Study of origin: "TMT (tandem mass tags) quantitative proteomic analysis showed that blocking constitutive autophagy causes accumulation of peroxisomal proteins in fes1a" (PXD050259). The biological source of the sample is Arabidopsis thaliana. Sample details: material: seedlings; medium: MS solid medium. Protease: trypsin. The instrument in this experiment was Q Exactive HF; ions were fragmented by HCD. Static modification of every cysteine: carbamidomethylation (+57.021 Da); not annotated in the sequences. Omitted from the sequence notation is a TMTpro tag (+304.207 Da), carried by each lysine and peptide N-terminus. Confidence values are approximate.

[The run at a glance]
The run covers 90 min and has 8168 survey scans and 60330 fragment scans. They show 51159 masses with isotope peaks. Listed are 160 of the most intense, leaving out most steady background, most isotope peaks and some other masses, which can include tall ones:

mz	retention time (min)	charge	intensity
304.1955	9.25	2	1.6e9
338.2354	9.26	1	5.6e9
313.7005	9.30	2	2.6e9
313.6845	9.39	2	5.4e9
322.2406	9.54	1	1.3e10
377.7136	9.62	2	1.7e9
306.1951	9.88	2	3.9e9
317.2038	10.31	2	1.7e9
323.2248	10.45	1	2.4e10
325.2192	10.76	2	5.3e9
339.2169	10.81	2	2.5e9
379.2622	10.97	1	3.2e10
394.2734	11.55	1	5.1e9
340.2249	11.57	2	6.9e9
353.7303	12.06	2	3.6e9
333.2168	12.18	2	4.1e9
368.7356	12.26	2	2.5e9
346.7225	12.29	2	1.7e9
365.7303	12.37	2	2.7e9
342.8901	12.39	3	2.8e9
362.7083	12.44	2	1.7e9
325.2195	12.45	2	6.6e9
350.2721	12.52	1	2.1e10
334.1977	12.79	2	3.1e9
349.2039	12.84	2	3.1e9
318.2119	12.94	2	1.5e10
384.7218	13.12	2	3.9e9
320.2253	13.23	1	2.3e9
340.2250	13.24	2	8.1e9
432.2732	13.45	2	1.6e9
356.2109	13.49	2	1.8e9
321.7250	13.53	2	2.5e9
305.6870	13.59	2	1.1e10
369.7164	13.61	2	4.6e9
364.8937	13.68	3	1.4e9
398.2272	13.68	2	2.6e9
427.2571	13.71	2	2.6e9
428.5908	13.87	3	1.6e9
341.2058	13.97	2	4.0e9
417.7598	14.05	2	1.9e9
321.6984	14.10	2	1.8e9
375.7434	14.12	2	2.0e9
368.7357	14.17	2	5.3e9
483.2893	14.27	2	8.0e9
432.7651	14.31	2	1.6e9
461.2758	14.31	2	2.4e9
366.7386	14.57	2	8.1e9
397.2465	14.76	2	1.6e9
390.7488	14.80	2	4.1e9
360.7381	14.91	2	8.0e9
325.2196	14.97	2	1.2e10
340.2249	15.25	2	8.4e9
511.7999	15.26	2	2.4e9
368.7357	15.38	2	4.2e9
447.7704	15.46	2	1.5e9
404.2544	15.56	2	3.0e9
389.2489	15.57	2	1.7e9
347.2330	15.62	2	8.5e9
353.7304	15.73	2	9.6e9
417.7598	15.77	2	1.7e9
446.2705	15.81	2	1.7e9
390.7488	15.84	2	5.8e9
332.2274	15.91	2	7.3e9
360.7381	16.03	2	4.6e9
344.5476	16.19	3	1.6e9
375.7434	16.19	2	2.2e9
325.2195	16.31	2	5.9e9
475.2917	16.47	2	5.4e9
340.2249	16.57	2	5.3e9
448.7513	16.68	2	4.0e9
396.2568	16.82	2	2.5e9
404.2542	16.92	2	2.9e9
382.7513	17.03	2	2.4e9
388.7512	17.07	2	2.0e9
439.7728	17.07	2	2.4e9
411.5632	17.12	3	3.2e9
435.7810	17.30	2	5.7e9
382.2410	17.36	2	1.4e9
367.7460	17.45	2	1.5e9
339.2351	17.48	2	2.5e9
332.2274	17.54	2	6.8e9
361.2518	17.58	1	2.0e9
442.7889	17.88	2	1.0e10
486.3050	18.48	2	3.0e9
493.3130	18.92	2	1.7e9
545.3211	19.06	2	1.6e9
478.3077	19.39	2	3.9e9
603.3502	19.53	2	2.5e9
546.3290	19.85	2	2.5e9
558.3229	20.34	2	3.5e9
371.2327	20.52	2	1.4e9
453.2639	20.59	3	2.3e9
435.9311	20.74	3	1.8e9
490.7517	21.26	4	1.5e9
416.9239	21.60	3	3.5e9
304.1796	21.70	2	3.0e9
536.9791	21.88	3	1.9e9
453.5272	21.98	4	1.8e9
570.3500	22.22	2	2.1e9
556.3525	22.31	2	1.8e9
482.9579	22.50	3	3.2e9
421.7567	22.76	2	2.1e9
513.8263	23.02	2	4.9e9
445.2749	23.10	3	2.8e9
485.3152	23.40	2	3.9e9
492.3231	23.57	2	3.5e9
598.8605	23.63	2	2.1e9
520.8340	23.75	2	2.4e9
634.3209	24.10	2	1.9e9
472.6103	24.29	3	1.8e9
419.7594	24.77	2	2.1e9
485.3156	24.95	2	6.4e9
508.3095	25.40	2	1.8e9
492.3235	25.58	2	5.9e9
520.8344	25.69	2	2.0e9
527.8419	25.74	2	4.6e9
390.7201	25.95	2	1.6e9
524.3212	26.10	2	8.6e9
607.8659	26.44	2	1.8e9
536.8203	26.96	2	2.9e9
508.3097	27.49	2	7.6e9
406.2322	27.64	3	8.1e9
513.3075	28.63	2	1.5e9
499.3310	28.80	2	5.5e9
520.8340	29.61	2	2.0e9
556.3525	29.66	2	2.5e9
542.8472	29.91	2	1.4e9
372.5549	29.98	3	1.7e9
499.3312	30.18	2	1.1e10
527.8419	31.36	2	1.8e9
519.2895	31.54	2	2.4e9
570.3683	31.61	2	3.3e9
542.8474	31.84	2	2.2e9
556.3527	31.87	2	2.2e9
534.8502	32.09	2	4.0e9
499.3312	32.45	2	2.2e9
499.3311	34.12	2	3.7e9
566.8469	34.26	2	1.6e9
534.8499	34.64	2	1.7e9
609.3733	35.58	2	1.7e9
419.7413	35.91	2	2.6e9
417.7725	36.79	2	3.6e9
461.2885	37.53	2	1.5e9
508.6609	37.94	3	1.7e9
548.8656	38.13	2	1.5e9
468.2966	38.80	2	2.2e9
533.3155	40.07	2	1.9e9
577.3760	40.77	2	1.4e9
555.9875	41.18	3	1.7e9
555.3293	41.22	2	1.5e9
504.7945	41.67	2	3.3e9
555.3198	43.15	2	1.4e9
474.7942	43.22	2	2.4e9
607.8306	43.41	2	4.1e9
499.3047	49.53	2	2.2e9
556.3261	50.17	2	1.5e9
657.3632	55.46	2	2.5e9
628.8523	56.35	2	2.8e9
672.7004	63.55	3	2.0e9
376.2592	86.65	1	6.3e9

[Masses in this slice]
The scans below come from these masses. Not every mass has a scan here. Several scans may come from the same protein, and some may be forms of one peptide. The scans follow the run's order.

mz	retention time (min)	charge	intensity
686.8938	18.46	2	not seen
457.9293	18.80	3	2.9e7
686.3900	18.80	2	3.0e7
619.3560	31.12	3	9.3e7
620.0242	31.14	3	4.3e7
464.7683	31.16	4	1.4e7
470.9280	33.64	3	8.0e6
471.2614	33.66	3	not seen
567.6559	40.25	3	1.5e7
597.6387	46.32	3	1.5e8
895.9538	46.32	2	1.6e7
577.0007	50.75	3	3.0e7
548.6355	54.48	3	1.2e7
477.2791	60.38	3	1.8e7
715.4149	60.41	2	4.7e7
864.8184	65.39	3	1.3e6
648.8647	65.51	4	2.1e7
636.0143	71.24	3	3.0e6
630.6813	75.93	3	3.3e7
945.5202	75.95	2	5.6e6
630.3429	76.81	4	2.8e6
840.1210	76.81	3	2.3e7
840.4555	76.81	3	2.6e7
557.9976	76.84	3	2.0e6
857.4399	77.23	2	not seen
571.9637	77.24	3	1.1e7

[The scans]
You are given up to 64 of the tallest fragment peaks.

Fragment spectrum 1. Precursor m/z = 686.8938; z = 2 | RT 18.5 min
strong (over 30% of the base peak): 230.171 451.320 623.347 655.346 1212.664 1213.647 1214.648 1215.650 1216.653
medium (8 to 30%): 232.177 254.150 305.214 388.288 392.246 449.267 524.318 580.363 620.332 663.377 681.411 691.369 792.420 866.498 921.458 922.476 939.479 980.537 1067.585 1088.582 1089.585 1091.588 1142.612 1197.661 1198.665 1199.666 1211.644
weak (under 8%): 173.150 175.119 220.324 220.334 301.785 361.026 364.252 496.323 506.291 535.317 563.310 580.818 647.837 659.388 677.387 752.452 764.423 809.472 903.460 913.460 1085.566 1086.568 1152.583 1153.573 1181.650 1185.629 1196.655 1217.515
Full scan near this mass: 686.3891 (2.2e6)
Putative IDs:
  SGGGGATEK with an M+1 precursor - secure, 99%
Source protein: Large ribosomal subunit protein eL36y (RPL36B, Q9M352)
Ions assigned: 451.320 = y1; 580.363 = y2; 681.411 = y3; 752.452 = y4; 809.472 = y5; 866.498 = y6; 980.537 = y8; 392.246 = b1; 449.267 = b2; 506.291 = b3; 563.310 = b4; 620.332 = b5; 691.369 = b6; 792.420 = b7; 921.458 = b8; 903.460 = b8-H2O; 364.252 = a1; 535.317 = a4; 663.377 = a6; 764.423 = a7; 677.387 = prec-H2O²⁺; 305.214 = intact tag

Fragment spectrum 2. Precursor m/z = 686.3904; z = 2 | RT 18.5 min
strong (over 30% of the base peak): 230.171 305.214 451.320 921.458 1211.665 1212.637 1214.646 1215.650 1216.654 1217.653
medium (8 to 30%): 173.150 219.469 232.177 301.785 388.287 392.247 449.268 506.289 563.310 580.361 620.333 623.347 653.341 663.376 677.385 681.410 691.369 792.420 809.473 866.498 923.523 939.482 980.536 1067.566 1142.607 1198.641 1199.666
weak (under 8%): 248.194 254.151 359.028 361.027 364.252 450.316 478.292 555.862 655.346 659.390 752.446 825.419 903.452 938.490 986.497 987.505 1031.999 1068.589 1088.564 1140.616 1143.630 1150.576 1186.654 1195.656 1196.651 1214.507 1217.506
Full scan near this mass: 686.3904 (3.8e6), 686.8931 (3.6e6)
Putative IDs:
  SGGGGATEK - secure, 99%
Source protein: Large ribosomal subunit protein eL36y (RPL36B, Q9M352)
Ions assigned: 451.320 = y1; 580.361 = y2; 681.410 = y3; 752.446 = y4; 809.473 = y5; 866.498 = y6; 923.523 = y7; 980.536 = y8; 392.247 = b1; 449.268 = b2; 506.289 = b3; 563.310 = b4; 620.333 = b5; 691.369 = b6; 792.420 = b7; 921.458 = b8; 903.452 = b8-H2O; 364.252 = a1; 478.292 = a3; 663.376 = a6; 677.385 = prec-H2O²⁺; 305.214 = intact tag

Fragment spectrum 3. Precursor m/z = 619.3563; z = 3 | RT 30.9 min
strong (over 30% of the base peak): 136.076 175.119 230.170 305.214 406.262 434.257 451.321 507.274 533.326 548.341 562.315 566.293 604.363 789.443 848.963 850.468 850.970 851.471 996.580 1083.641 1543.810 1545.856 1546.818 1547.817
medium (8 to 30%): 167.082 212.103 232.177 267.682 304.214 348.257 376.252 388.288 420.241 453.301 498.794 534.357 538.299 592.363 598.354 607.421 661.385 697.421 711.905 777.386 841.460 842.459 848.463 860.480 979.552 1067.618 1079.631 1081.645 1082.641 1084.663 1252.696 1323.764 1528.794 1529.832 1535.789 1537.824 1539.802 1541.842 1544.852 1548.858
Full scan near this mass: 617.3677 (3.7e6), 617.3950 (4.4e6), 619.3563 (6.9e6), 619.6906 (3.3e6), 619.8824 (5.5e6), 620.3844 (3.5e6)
Putative IDs:
  EVAGQAPYEKR - secure, 99%
Source protein: Large ribosomal subunit protein eL36y (RPL36B, Q9M352) (or a close relative)
Ions assigned: 175.119 = y1; 607.421 = y2; 304.214 = y2²⁺; 996.580 = y5; 498.794 = y5²⁺; 1067.618 = y6; 1252.696 = y8; 711.905 = y10²⁺; 434.257 = b1; 533.326 = b2; 604.363 = b3; 661.385 = b4; 789.443 = b5; 860.480 = b6; 979.552 = y5-NH3; 406.262 = a1; 136.076 = immonium Y; 305.214 = intact tag

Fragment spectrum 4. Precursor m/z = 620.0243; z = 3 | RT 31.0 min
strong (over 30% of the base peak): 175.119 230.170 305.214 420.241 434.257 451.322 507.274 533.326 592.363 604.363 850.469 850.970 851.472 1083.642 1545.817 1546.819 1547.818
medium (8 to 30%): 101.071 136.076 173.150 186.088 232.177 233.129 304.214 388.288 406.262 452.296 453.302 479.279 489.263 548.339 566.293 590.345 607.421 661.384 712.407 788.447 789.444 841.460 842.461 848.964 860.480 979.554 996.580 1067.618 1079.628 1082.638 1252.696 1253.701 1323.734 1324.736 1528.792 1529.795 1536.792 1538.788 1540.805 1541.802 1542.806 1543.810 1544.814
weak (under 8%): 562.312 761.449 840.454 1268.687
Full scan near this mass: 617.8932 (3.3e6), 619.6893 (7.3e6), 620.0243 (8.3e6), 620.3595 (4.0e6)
Putative IDs:
  EVAGQAPYEKR with an M+2 precursor - secure, 99%
Source protein: Large ribosomal subunit protein eL36y (RPL36B, Q9M352) (or a close relative)
Ions assigned: 175.119 = y1; 607.421 = y2; 304.214 = y2²⁺; 996.580 = y5; 1067.618 = y6; 1252.696 = y8; 1323.734 = y9; 434.257 = b1; 533.326 = b2; 604.363 = b3; 661.384 = b4; 789.444 = b5; 860.480 = b6; 979.554 = y5-NH3; 406.262 = a1; 761.449 = a5; 101.071 = immonium Q; 136.076 = immonium Y; 305.214 = intact tag; 1253.701 = y8 M+1; 1324.736 = y9 M+1

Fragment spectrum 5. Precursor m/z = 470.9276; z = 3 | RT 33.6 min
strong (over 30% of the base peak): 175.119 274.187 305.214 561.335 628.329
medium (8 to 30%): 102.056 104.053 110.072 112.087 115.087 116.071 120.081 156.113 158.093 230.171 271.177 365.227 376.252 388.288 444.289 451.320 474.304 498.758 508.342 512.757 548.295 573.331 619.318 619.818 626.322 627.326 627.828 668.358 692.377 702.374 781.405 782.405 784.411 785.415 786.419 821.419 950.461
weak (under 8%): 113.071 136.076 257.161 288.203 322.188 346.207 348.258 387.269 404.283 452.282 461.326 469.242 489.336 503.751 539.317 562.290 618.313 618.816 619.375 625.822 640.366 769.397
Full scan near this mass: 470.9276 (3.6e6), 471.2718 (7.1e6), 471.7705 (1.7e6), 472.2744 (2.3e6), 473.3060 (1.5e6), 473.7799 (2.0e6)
Putative IDs:
  REEMSSVLR - secure, 99%
Source protein: Large ribosomal subunit protein eL36y (RPL36B, Q9M352) (or a close relative)
Ions assigned: 175.119 = y1; 288.203 = y2; 387.269 = y3; 474.304 = y4; 561.335 = y5; 692.377 = y6; 821.419 = y7; 950.461 = y8; 469.242 = b5²⁺; 512.757 = b6²⁺; 562.290 = b7²⁺; 158.093 = y1-NH3; 271.177 = y2-NH3; 573.331 = b2-NH3; 702.374 = b3-NH3; 503.751 = b6-H2O²⁺; 102.056 = immonium E; 104.053 = immonium M; 112.087 = immonium R-NH3; 305.214 = intact tag

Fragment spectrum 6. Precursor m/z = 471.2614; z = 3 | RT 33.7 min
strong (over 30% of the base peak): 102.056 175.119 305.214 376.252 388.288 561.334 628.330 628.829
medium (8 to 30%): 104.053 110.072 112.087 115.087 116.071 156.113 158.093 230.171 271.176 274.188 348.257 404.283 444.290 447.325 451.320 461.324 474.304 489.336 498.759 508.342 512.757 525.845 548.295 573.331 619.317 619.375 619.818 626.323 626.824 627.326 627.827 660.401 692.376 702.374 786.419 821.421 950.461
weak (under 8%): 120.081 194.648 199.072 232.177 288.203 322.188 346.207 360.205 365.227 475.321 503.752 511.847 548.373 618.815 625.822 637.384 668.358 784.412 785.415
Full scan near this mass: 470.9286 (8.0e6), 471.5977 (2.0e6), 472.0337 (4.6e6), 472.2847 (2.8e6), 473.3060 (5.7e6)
Putative IDs:
  REEMSSVLR with an M+1 precursor - secure, 99%
Source protein: Large ribosomal subunit protein eL36y (RPL36B, Q9M352) (or a close relative)
Ions assigned: 175.119 = y1; 288.203 = y2; 474.304 = y4; 561.334 = y5; 692.376 = y6; 821.421 = y7; 950.461 = y8; 360.205 = b3²⁺; 512.757 = b6²⁺; 158.093 = y1-NH3; 271.176 = y2-NH3; 573.331 = b2-NH3; 702.374 = b3-NH3; 503.752 = b6-H2O²⁺; 102.056 = immonium E; 104.053 = immonium M; 112.087 = immonium R-NH3; 305.214 = intact tag

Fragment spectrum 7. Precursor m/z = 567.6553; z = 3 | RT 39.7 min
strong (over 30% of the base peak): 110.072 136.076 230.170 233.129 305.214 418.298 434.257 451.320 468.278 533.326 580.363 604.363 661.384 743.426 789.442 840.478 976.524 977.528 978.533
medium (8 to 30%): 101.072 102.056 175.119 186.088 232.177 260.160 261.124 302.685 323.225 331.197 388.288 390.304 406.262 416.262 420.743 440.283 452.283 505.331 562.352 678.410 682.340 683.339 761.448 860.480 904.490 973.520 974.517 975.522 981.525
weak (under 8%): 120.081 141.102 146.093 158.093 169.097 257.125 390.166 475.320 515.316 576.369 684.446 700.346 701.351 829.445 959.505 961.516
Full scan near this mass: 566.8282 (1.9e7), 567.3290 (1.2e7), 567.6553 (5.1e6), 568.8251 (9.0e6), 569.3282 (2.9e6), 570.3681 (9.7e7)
Putative IDs:
  EVAGQAPYEK with an M+1 precursor - secure, 99%
Source protein: Large ribosomal subunit protein eL36y (RPL36B, Q9M352) (or a close relative)
Ions assigned: 451.320 = y1; 580.363 = y2; 743.426 = y3; 840.478 = y4; 420.743 = y4²⁺; 434.257 = b1; 533.326 = b2; 604.363 = b3; 661.384 = b4; 789.442 = b5; 860.480 = b6; 562.352 = y2-H2O; 515.316 = b2-H2O; 406.262 = a1; 505.331 = a2; 576.369 = a3; 761.448 = a5; 141.102 = internal AP-CO; 158.093 = internal GQ-CO; 169.097 = internal AP; 186.088 = internal GQ; 233.129 = internal PY-CO; 257.125 = internal AGQ; 261.124 = internal PY; 390.166 = internal PYE; 101.072 = immonium Q; 102.056 = immonium E; 136.076 = immonium Y; 305.214 = intact tag

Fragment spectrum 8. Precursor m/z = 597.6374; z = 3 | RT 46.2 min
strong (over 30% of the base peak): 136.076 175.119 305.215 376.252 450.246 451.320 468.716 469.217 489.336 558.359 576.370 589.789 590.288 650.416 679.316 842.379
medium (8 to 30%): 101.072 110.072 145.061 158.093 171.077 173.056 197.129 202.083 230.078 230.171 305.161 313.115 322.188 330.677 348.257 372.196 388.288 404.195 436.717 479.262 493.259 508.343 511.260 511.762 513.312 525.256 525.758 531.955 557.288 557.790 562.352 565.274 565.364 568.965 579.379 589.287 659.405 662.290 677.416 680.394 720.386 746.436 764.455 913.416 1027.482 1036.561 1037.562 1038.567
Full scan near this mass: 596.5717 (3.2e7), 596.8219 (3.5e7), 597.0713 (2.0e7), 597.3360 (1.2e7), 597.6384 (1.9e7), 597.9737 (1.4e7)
Putative IDs:
  AISTSNAYNDQFR - secure, 99%
Source protein: Transaldolase (AN1_LOCUS22108, A0A654G0W2)
Ions assigned: 175.119 = y1; 322.188 = y2; 450.246 = y3; 565.274 = y4; 679.316 = y5; 842.379 = y6; 913.416 = y7; 376.252 = b1; 489.336 = b2; 576.370 = b3; 677.416 = b4; 764.455 = b5; 158.093 = y1-NH3; 305.161 = y2-NH3; 662.290 = y5-NH3; 558.359 = b3-H2O; 659.405 = b4-H2O; 746.436 = b5-H2O; 348.257 = a1; 202.083 = internal SN; 230.078 = internal ND; 101.072 = immonium Q; 136.076 = immonium Y; 305.215 = intact tag

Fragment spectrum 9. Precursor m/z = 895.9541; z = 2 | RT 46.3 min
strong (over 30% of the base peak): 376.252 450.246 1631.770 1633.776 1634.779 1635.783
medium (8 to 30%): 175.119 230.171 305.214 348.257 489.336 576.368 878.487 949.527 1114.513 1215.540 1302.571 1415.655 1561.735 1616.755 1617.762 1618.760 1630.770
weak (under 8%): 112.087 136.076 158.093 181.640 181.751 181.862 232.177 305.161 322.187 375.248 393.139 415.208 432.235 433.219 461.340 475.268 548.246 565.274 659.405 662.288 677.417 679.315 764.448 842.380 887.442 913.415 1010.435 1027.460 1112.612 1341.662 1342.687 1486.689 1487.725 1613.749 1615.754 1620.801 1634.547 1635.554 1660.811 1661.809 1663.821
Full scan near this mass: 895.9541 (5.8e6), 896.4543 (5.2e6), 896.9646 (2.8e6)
Same neutral mass as scan 8, in a different charge state and at about the same time. Shared peaks include that scan's b5, y1, y2, y3, y4, y5, y6 and y7.
Putative IDs:
  AISTSNAYNDQFR - secure, 99%
Source protein: Transaldolase (AN1_LOCUS22108, A0A654G0W2)
Ions assigned: 175.119 = y1; 322.187 = y2; 450.246 = y3; 565.274 = y4; 679.315 = y5; 842.380 = y6; 913.415 = y7; 1027.460 = y8; 1215.540 = y10; 1302.571 = y11; 1415.655 = y12; 376.252 = b1; 489.336 = b2; 576.368 = b3; 677.417 = b4; 764.448 = b5; 878.487 = b6; 949.527 = b7; 1341.662 = b10; 158.093 = y1-NH3; 305.161 = y2-NH3; 432.235 = y3-H2O; 433.219 = y3-NH3; 548.246 = y4-NH3; 662.288 = y5-NH3; 1010.435 = y8-NH3; 659.405 = b4-H2O; 348.257 = a1; 461.340 = a2; 887.442 = prec-NH3²⁺; 393.139 = internal YND; 112.087 = immonium R-NH3; 136.076 = immonium Y; 305.214 = intact tag

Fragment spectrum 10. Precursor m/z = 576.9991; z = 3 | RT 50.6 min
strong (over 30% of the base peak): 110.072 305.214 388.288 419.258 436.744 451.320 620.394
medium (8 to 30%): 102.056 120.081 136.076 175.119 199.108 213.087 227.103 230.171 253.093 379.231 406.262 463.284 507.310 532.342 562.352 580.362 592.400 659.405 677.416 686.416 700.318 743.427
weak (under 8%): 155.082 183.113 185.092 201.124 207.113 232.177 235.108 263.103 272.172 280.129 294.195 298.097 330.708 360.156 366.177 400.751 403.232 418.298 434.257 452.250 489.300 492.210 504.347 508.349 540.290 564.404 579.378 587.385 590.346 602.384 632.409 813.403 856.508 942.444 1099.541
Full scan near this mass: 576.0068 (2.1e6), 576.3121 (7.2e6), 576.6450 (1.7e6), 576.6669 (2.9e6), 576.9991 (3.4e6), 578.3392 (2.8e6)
Putative IDs:
  TTLHDLYEK with an M+1 precursor - secure, 99%
Source protein: Transaldolase (AN1_LOCUS22108, A0A654G0W2)
Ions assigned: 451.320 = y1; 580.362 = y2; 743.427 = y3; 856.508 = y4; 406.262 = b1; 507.310 = b2; 620.394 = b3; 379.231 = b4²⁺; 436.744 = b5²⁺; 562.352 = y2-H2O; 489.300 = b2-H2O; 602.384 = b3-H2O; 592.400 = a3; 253.093 = internal HD; 366.177 = internal LHD; 102.056 = immonium E; 110.072 = immonium H; 136.076 = immonium Y; 305.214 = intact tag

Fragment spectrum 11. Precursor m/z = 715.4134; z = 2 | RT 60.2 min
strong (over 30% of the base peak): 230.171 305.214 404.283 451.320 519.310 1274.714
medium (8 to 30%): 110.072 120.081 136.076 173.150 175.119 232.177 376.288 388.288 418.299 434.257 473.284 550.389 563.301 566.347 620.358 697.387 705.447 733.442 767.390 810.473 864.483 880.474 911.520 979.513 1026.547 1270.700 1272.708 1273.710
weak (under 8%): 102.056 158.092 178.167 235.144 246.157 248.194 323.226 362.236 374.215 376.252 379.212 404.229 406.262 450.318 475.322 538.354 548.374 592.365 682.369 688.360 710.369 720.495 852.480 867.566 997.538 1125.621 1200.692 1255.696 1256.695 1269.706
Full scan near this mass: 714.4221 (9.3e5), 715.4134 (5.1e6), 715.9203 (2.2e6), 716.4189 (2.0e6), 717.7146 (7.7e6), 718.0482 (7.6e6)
Putative IDs:
  VDTLMDK - secure, 99%
Source protein: Transaldolase (AN1_LOCUS22108, A0A654G0W2)
Ions assigned: 451.320 = y1; 566.347 = y2; 697.387 = y3; 810.473 = y4; 911.520 = y5; 1026.547 = y6; 404.283 = b1; 519.310 = b2; 620.358 = b3; 733.442 = b4; 864.483 = b5; 979.513 = b6; 376.288 = a1; 592.365 = a3; 705.447 = a4; 305.214 = intact tag

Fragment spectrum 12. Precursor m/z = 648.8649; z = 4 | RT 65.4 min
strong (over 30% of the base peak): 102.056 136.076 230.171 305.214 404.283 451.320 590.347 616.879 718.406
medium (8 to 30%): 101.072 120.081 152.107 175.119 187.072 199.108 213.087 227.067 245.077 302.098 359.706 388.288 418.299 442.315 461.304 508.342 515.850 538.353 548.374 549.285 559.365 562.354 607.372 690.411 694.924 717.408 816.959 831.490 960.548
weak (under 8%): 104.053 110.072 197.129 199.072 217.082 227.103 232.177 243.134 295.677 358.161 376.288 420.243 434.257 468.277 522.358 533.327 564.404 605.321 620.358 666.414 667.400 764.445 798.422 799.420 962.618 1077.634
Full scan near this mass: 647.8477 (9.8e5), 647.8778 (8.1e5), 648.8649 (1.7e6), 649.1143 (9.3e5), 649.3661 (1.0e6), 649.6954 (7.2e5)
Putative IDs:
  VGEQLEDEGVDSFKK - secure, 99%
Source protein: Transaldolase (AN1_LOCUS22108, A0A654G0W2)
Ions assigned: 451.320 = y1; 442.315 = y2²⁺; 515.850 = y3²⁺; 559.365 = y4²⁺; 616.879 = y5²⁺; 666.414 = y6²⁺; 694.924 = y7²⁺; 816.959 = y9²⁺; 404.283 = b1; 461.304 = b2; 590.347 = b3; 718.406 = b4; 831.490 = b5; 376.288 = a1; 562.354 = a3; 690.411 = a4; 187.072 = internal GE; 217.082 = internal ED-CO; 227.067 = internal ED-H2O; 243.134 = internal LE; 245.077 = internal ED; 302.098 = internal DEG; 358.161 = internal LED; 101.072 = immonium Q; 102.056 = immonium E; 120.081 = immonium F; 305.214 = intact tag

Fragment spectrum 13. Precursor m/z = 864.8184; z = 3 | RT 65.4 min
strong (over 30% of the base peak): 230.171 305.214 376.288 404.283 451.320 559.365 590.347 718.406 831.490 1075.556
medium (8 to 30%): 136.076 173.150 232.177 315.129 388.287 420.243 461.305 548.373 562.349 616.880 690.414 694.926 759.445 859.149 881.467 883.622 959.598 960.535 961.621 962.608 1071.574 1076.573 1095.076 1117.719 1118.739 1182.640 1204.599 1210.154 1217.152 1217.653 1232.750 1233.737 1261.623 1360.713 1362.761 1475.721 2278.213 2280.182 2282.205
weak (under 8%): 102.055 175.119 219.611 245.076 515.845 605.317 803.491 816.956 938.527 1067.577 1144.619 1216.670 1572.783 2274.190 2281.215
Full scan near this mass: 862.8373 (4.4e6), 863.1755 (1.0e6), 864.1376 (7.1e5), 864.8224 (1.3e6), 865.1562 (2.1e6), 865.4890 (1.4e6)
Same neutral mass as scan 12, in a different charge state and at about the same time. The peaks in common include scan 12's b4, b5, y1, y3²⁺, y4²⁺, y5²⁺, y7²⁺ and y9²⁺.
Putative IDs:
  VGEQLEDEGVDSFKK - secure, 99%
Source protein: Transaldolase (AN1_LOCUS22108, A0A654G0W2)
Ions assigned: 451.320 = y1; 883.622 = y2; 515.845 = y3²⁺; 1117.719 = y4; 559.365 = y4²⁺; 1232.750 = y5; 616.880 = y5²⁺; 694.926 = y7²⁺; 759.445 = y8²⁺; 816.956 = y9²⁺; 1095.076 = y14²⁺; 404.283 = b1; 461.305 = b2; 590.347 = b3; 718.406 = b4; 831.490 = b5; 960.535 = b6; 1075.556 = b7; 1204.599 = b8; 1261.623 = b9; 1475.721 = b11; 1071.574 = b14²⁺; 376.288 = a1; 562.349 = a3; 690.414 = a4; 803.491 = a5; 859.149 = prec-NH3³⁺; 245.076 = internal ED; 315.129 = internal GEQ; 102.055 = immonium E; 305.214 = intact tag

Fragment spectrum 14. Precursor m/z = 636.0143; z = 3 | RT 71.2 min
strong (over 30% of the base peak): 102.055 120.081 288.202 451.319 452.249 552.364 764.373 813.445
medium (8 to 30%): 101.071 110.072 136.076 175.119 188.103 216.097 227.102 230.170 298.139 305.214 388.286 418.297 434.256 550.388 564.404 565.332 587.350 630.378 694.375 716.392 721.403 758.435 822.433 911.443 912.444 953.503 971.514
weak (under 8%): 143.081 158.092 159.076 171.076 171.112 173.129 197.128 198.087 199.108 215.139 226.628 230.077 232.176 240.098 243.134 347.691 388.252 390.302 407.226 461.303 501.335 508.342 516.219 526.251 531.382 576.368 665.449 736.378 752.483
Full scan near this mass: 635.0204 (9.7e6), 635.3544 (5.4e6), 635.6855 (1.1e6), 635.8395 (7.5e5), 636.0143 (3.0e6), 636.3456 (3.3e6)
Putative IDs:
  M(ox)LEQIGTPEALDLR - secure, 99%
Source protein: Transaldolase (AN1_LOCUS22108, A0A654G0W2)
Ions assigned: 175.119 = y1; 288.202 = y2; 587.350 = y5; 716.392 = y6; 813.445 = y7; 407.226 = y7²⁺; 971.514 = y9; 452.249 = b1; 565.332 = b2; 694.375 = b3; 822.433 = b4; 158.092 = y1-NH3; 953.503 = y9-H2O; 501.335 = b2-CH4SO; 630.378 = b3-CH4SO; 758.435 = b4-CH4SO; 298.139 = internal PEA; 526.251 = internal PEALD; 101.071 = immonium Q; 102.055 = immonium E; 305.214 = intact tag

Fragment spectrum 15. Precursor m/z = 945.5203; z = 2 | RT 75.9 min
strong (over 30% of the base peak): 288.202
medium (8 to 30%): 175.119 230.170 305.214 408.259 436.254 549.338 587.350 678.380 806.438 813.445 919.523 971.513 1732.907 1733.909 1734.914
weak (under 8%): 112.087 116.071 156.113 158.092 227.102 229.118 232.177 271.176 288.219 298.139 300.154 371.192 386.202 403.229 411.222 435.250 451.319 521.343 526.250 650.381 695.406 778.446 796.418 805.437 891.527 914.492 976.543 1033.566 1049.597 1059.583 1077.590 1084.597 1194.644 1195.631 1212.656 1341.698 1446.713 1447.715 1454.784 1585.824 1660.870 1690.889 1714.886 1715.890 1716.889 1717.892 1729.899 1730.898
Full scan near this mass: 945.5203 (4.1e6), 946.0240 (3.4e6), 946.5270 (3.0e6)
Compared with scan 14, this peptide measures about 16.00 Da lighter. Recurring here: that scan's y1, y2, y5, y7 and y9. Moved by the same mass: that scan's b1 to 436.254, b2 to 549.338, b3 to 678.380, b4 to 806.438.
Putative IDs:
  MLEQIGTPEALDLR - secure, 99%
Source protein: Transaldolase (AN1_LOCUS22108, A0A654G0W2)
Ions assigned: 175.119 = y1; 288.202 = y2; 403.229 = y3; 587.350 = y5; 813.445 = y7; 914.492 = y8; 971.513 = y9; 1084.597 = y10; 1212.656 = y11; 1341.698 = y12; 1454.784 = y13; 436.254 = b1; 549.338 = b2; 678.380 = b3; 806.438 = b4; 919.523 = b5; 976.543 = b6; 1077.590 = b7; 158.092 = y1-NH3; 271.176 = y2-NH3; 386.202 = y3-NH3; 796.418 = y7-NH3; 1194.644 = y11-H2O; 1195.631 = y11-NH3; 1059.583 = b7-H2O; 408.259 = a1; 521.343 = a2; 650.381 = a3; 778.446 = a4; 891.527 = a5; 1049.597 = a7; 227.102 = internal PE; 229.118 = internal LD; 298.139 = internal PEA; 300.154 = internal ALD; 371.192 = internal LEQ; 411.222 = internal PEAL; 526.250 = internal PEALD; 112.087 = immonium R-NH3; 305.214 = intact tag

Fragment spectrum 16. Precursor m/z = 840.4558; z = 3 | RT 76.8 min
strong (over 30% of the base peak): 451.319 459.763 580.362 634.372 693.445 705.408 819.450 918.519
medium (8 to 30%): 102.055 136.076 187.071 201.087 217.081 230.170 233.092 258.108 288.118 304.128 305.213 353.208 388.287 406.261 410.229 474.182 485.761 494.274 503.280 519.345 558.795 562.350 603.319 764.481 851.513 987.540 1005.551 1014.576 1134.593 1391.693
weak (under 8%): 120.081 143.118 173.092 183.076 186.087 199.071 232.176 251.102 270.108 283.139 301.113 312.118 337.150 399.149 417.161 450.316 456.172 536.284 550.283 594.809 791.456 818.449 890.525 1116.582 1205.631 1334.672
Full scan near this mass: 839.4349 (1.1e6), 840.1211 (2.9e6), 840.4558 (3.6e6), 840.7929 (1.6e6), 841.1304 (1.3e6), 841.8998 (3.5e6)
Putative IDs:
  TIDANVSEAEGIYSALEK with an M+1 precursor - secure, 99%
Source protein: Transaldolase (AN1_LOCUS22108, A0A654G0W2)
Ions assigned: 451.319 = y1; 580.362 = y2; 693.445 = y3; 764.481 = y4; 851.513 = y5; 1014.576 = y6; 406.261 = b1; 519.345 = b2; 634.372 = b3; 705.408 = b4; 819.450 = b5; 918.519 = b6; 1005.551 = b7; 1134.593 = b8; 1205.631 = b9; 1334.672 = b10; 1391.693 = b11; 562.350 = y2-H2O; 987.540 = b7-H2O; 1116.582 = b8-H2O; 791.456 = a5; 890.525 = a6; 173.092 = internal EA-CO; 183.076 = internal EA-H2O; 186.087 = internal AN; 187.071 = internal DA; 199.071 = internal SE-H2O; 201.087 = internal EA; 217.081 = internal SE; 233.092 = internal YS-H2O; 251.102 = internal YS; 258.108 = internal AEG; 270.108 = internal SEA-H2O; 288.118 = internal SEA; 301.113 = internal DAN; 417.161 = internal SEAE; 102.055 = immonium E; 136.076 = immonium Y; 305.213 = intact tag

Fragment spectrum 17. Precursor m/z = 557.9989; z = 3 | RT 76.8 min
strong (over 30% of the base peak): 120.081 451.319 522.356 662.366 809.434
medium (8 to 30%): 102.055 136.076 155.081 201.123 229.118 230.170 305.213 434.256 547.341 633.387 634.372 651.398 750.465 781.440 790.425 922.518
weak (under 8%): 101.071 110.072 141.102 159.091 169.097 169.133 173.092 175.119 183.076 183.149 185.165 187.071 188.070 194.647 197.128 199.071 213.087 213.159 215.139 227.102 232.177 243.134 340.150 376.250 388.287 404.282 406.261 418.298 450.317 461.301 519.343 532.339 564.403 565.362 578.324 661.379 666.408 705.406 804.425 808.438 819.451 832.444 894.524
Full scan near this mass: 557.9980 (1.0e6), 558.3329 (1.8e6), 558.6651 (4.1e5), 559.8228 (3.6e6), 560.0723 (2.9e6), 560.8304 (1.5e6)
Putative IDs:
  ELDFLVEAK - secure, 99%
Source protein: Putative ABC1 protein At2g40090 (At2g40090, O04212)
Ions assigned: 451.319 = y1; 522.356 = y2; 651.398 = y3; 750.465 = y4; 434.256 = b1; 547.341 = b2; 662.366 = b3; 809.434 = b4; 922.518 = b5; 633.387 = y3-H2O; 406.261 = a1; 519.343 = a2; 634.372 = a3; 781.440 = a4; 894.524 = a5; 185.165 = internal LV-CO; 201.123 = internal LD-CO; 213.159 = internal LV; 229.118 = internal LD; 102.055 = immonium E; 120.081 = immonium F; 305.213 = intact tag

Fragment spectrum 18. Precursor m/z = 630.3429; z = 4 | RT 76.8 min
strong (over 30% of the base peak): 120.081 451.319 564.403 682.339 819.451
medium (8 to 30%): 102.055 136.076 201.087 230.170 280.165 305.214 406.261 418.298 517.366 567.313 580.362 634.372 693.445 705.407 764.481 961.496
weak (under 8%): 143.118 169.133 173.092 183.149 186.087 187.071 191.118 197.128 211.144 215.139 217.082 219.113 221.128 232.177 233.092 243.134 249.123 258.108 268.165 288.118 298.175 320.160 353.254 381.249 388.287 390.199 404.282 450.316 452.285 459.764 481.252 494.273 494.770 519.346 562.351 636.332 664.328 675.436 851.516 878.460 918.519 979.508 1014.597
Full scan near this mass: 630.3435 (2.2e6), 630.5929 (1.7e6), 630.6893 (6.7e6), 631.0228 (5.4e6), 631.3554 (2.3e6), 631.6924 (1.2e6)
Putative IDs:
  TIDANVSEAEGIYSALEK - secure, 99%
Source protein: Transaldolase (AN1_LOCUS22108, A0A654G0W2)
Ions assigned: 451.319 = y1; 580.362 = y2; 693.445 = y3; 764.481 = y4; 851.516 = y5; 406.261 = b1; 519.346 = b2; 634.372 = b3; 705.407 = b4; 819.451 = b5; 918.519 = b6; 562.351 = y2-H2O; 675.436 = y3-H2O; 173.092 = internal EA-CO; 186.087 = internal AN; 187.071 = internal DA; 201.087 = internal EA; 215.139 = internal LE-CO; 217.082 = internal SE; 243.134 = internal LE; 258.108 = internal AEG; 288.118 = internal SEA; 102.055 = immonium E; 136.076 = immonium Y; 305.214 = intact tag

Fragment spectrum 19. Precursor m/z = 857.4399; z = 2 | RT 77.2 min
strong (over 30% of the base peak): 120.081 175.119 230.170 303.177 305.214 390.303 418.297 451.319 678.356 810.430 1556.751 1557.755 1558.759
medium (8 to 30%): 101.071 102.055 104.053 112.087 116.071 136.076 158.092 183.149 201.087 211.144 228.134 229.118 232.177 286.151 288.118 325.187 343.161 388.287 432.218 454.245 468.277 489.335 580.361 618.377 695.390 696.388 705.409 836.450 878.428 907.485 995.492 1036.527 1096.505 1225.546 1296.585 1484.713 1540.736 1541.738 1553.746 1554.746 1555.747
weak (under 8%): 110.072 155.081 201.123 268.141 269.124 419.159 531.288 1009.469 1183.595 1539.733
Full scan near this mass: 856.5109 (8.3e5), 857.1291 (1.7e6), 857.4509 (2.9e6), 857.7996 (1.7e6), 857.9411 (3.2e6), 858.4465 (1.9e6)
Putative IDs:
  LAESMAEFVEQR - secure, 99%
Source protein: Probable dolichyl-diphosphooligosaccharide--protein glycosyltransferase subunit 3B (OST3B, Q9SYB5)
Ions assigned: 175.119 = y1; 303.177 = y2; 432.218 = y3; 531.288 = y4; 678.356 = y5; 878.428 = y7; 1009.469 = y8; 1096.505 = y9; 1225.546 = y10; 1296.585 = y11; 418.297 = b1; 489.335 = b2; 618.377 = b3; 705.409 = b4; 836.450 = b5; 907.485 = b6; 1036.527 = b7; 1183.595 = b8; 158.092 = y1-NH3; 286.151 = y2-NH3; 390.303 = a1; 201.087 = internal AE; 201.123 = internal VE-CO; 229.118 = internal VE; 288.118 = internal AES; 419.159 = internal AESM; 101.071 = immonium Q; 102.055 = immonium E; 104.053 = immonium M; 112.087 = immonium R-NH3; 120.081 = immonium F; 305.214 = intact tag

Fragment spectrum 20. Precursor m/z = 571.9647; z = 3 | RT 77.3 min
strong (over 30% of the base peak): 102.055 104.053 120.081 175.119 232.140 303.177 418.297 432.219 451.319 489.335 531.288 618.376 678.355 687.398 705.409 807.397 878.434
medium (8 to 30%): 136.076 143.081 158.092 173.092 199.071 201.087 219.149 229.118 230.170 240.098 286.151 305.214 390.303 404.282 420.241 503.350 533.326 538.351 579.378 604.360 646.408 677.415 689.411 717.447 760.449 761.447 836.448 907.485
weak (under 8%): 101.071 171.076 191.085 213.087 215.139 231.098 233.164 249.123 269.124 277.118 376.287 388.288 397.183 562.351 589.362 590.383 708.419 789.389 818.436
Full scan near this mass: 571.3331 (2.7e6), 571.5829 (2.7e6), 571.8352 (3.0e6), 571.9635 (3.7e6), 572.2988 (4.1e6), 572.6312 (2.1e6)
The same neutral mass as scan 19, at another charge and at about the same time. Recurring here: that scan's b5, b6, y1, y2, y3, y4, y5 and y7.
Putative IDs:
  LAESMAEFVEQR - secure, 99%
Source protein: Probable dolichyl-diphosphooligosaccharide--protein glycosyltransferase subunit 3B (OST3B, Q9SYB5)
Ions assigned: 175.119 = y1; 303.177 = y2; 432.219 = y3; 531.288 = y4; 678.355 = y5; 807.397 = y6; 878.434 = y7; 418.297 = b1; 489.335 = b2; 618.376 = b3; 705.409 = b4; 836.448 = b5; 907.485 = b6; 158.092 = y1-NH3; 286.151 = y2-NH3; 789.389 = y6-H2O; 687.398 = b4-H2O; 818.436 = b5-H2O; 390.303 = a1; 590.383 = a3; 677.415 = a4; 173.092 = internal AE-CO; 201.087 = internal AE; 229.118 = internal VE; 249.123 = internal EF-CO; 277.118 = internal EF; 101.071 = immonium Q; 102.055 = immonium E; 104.053 = immonium M; 120.081 = immonium F; 305.214 = intact tag

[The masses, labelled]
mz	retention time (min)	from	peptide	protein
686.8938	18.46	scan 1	SGGGGATEK with an M+1 precursor	RPL36B
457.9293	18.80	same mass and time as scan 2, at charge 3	SGGGGATEK	RPL36B
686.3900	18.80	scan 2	SGGGGATEK	RPL36B
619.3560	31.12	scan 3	EVAGQAPYEKR	RPL36B (or a close relative)
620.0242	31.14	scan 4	EVAGQAPYEKR with an M+2 precursor	RPL36B (or a close relative)
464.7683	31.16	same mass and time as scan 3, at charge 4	EVAGQAPYEKR	RPL36B (or a close relative)
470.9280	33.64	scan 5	REEMSSVLR	RPL36B (or a close relative)
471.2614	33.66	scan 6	REEMSSVLR with an M+1 precursor	RPL36B (or a close relative)
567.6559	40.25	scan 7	EVAGQAPYEK with an M+1 precursor	RPL36B (or a close relative)
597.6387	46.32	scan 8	AISTSNAYNDQFR	Transaldolase (A0A654G0W2)
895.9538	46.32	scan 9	AISTSNAYNDQFR	Transaldolase (A0A654G0W2)
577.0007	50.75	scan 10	TTLHDLYEK with an M+1 precursor	Transaldolase (A0A654G0W2)
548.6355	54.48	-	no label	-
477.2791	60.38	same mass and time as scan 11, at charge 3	VDTLMDK	Transaldolase (A0A654G0W2)
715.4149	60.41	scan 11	VDTLMDK	Transaldolase (A0A654G0W2)
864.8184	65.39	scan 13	VGEQLEDEGVDSFKK	Transaldolase (A0A654G0W2)
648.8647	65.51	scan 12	VGEQLEDEGVDSFKK	Transaldolase (A0A654G0W2)
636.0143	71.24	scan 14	M(ox)LEQIGTPEALDLR	Transaldolase (A0A654G0W2)
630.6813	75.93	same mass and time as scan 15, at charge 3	MLEQIGTPEALDLR	Transaldolase (A0A654G0W2)
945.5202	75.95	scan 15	MLEQIGTPEALDLR	Transaldolase (A0A654G0W2)
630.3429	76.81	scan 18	TIDANVSEAEGIYSALEK	Transaldolase (A0A654G0W2)
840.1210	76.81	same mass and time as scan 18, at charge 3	TIDANVSEAEGIYSALEK	Transaldolase (A0A654G0W2)
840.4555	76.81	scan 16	TIDANVSEAEGIYSALEK with an M+1 precursor	Transaldolase (A0A654G0W2)
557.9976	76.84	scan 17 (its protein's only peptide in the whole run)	ELDFLVEAK	At2g40090 (rests on one peptide)
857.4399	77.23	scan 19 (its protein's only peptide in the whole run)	LAESMAEFVEQR	OST3B (rests on one peptide)
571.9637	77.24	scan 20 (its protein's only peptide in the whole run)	LAESMAEFVEQR	OST3B (rests on one peptide)

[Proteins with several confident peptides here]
- Scans 1, 2, 3, 4, 5, 6 and 7: 4 peptides of Large ribosomal subunit protein eL36y (RPL36B, Q9M352). These scans cover residues 49-59, 90-98 and 102-110 of its 112 residues. 3 of the peptides could also come from a close relative.
- Scans 8, 9, 10, 11, 12, 13, 14, 15, 16 and 18: 6 peptides of Transaldolase (AN1_LOCUS22108, A0A654G0W2). These scans cover residues 75-83, 121-133, 274-294, 378-395 and 403-417 of its 438 residues.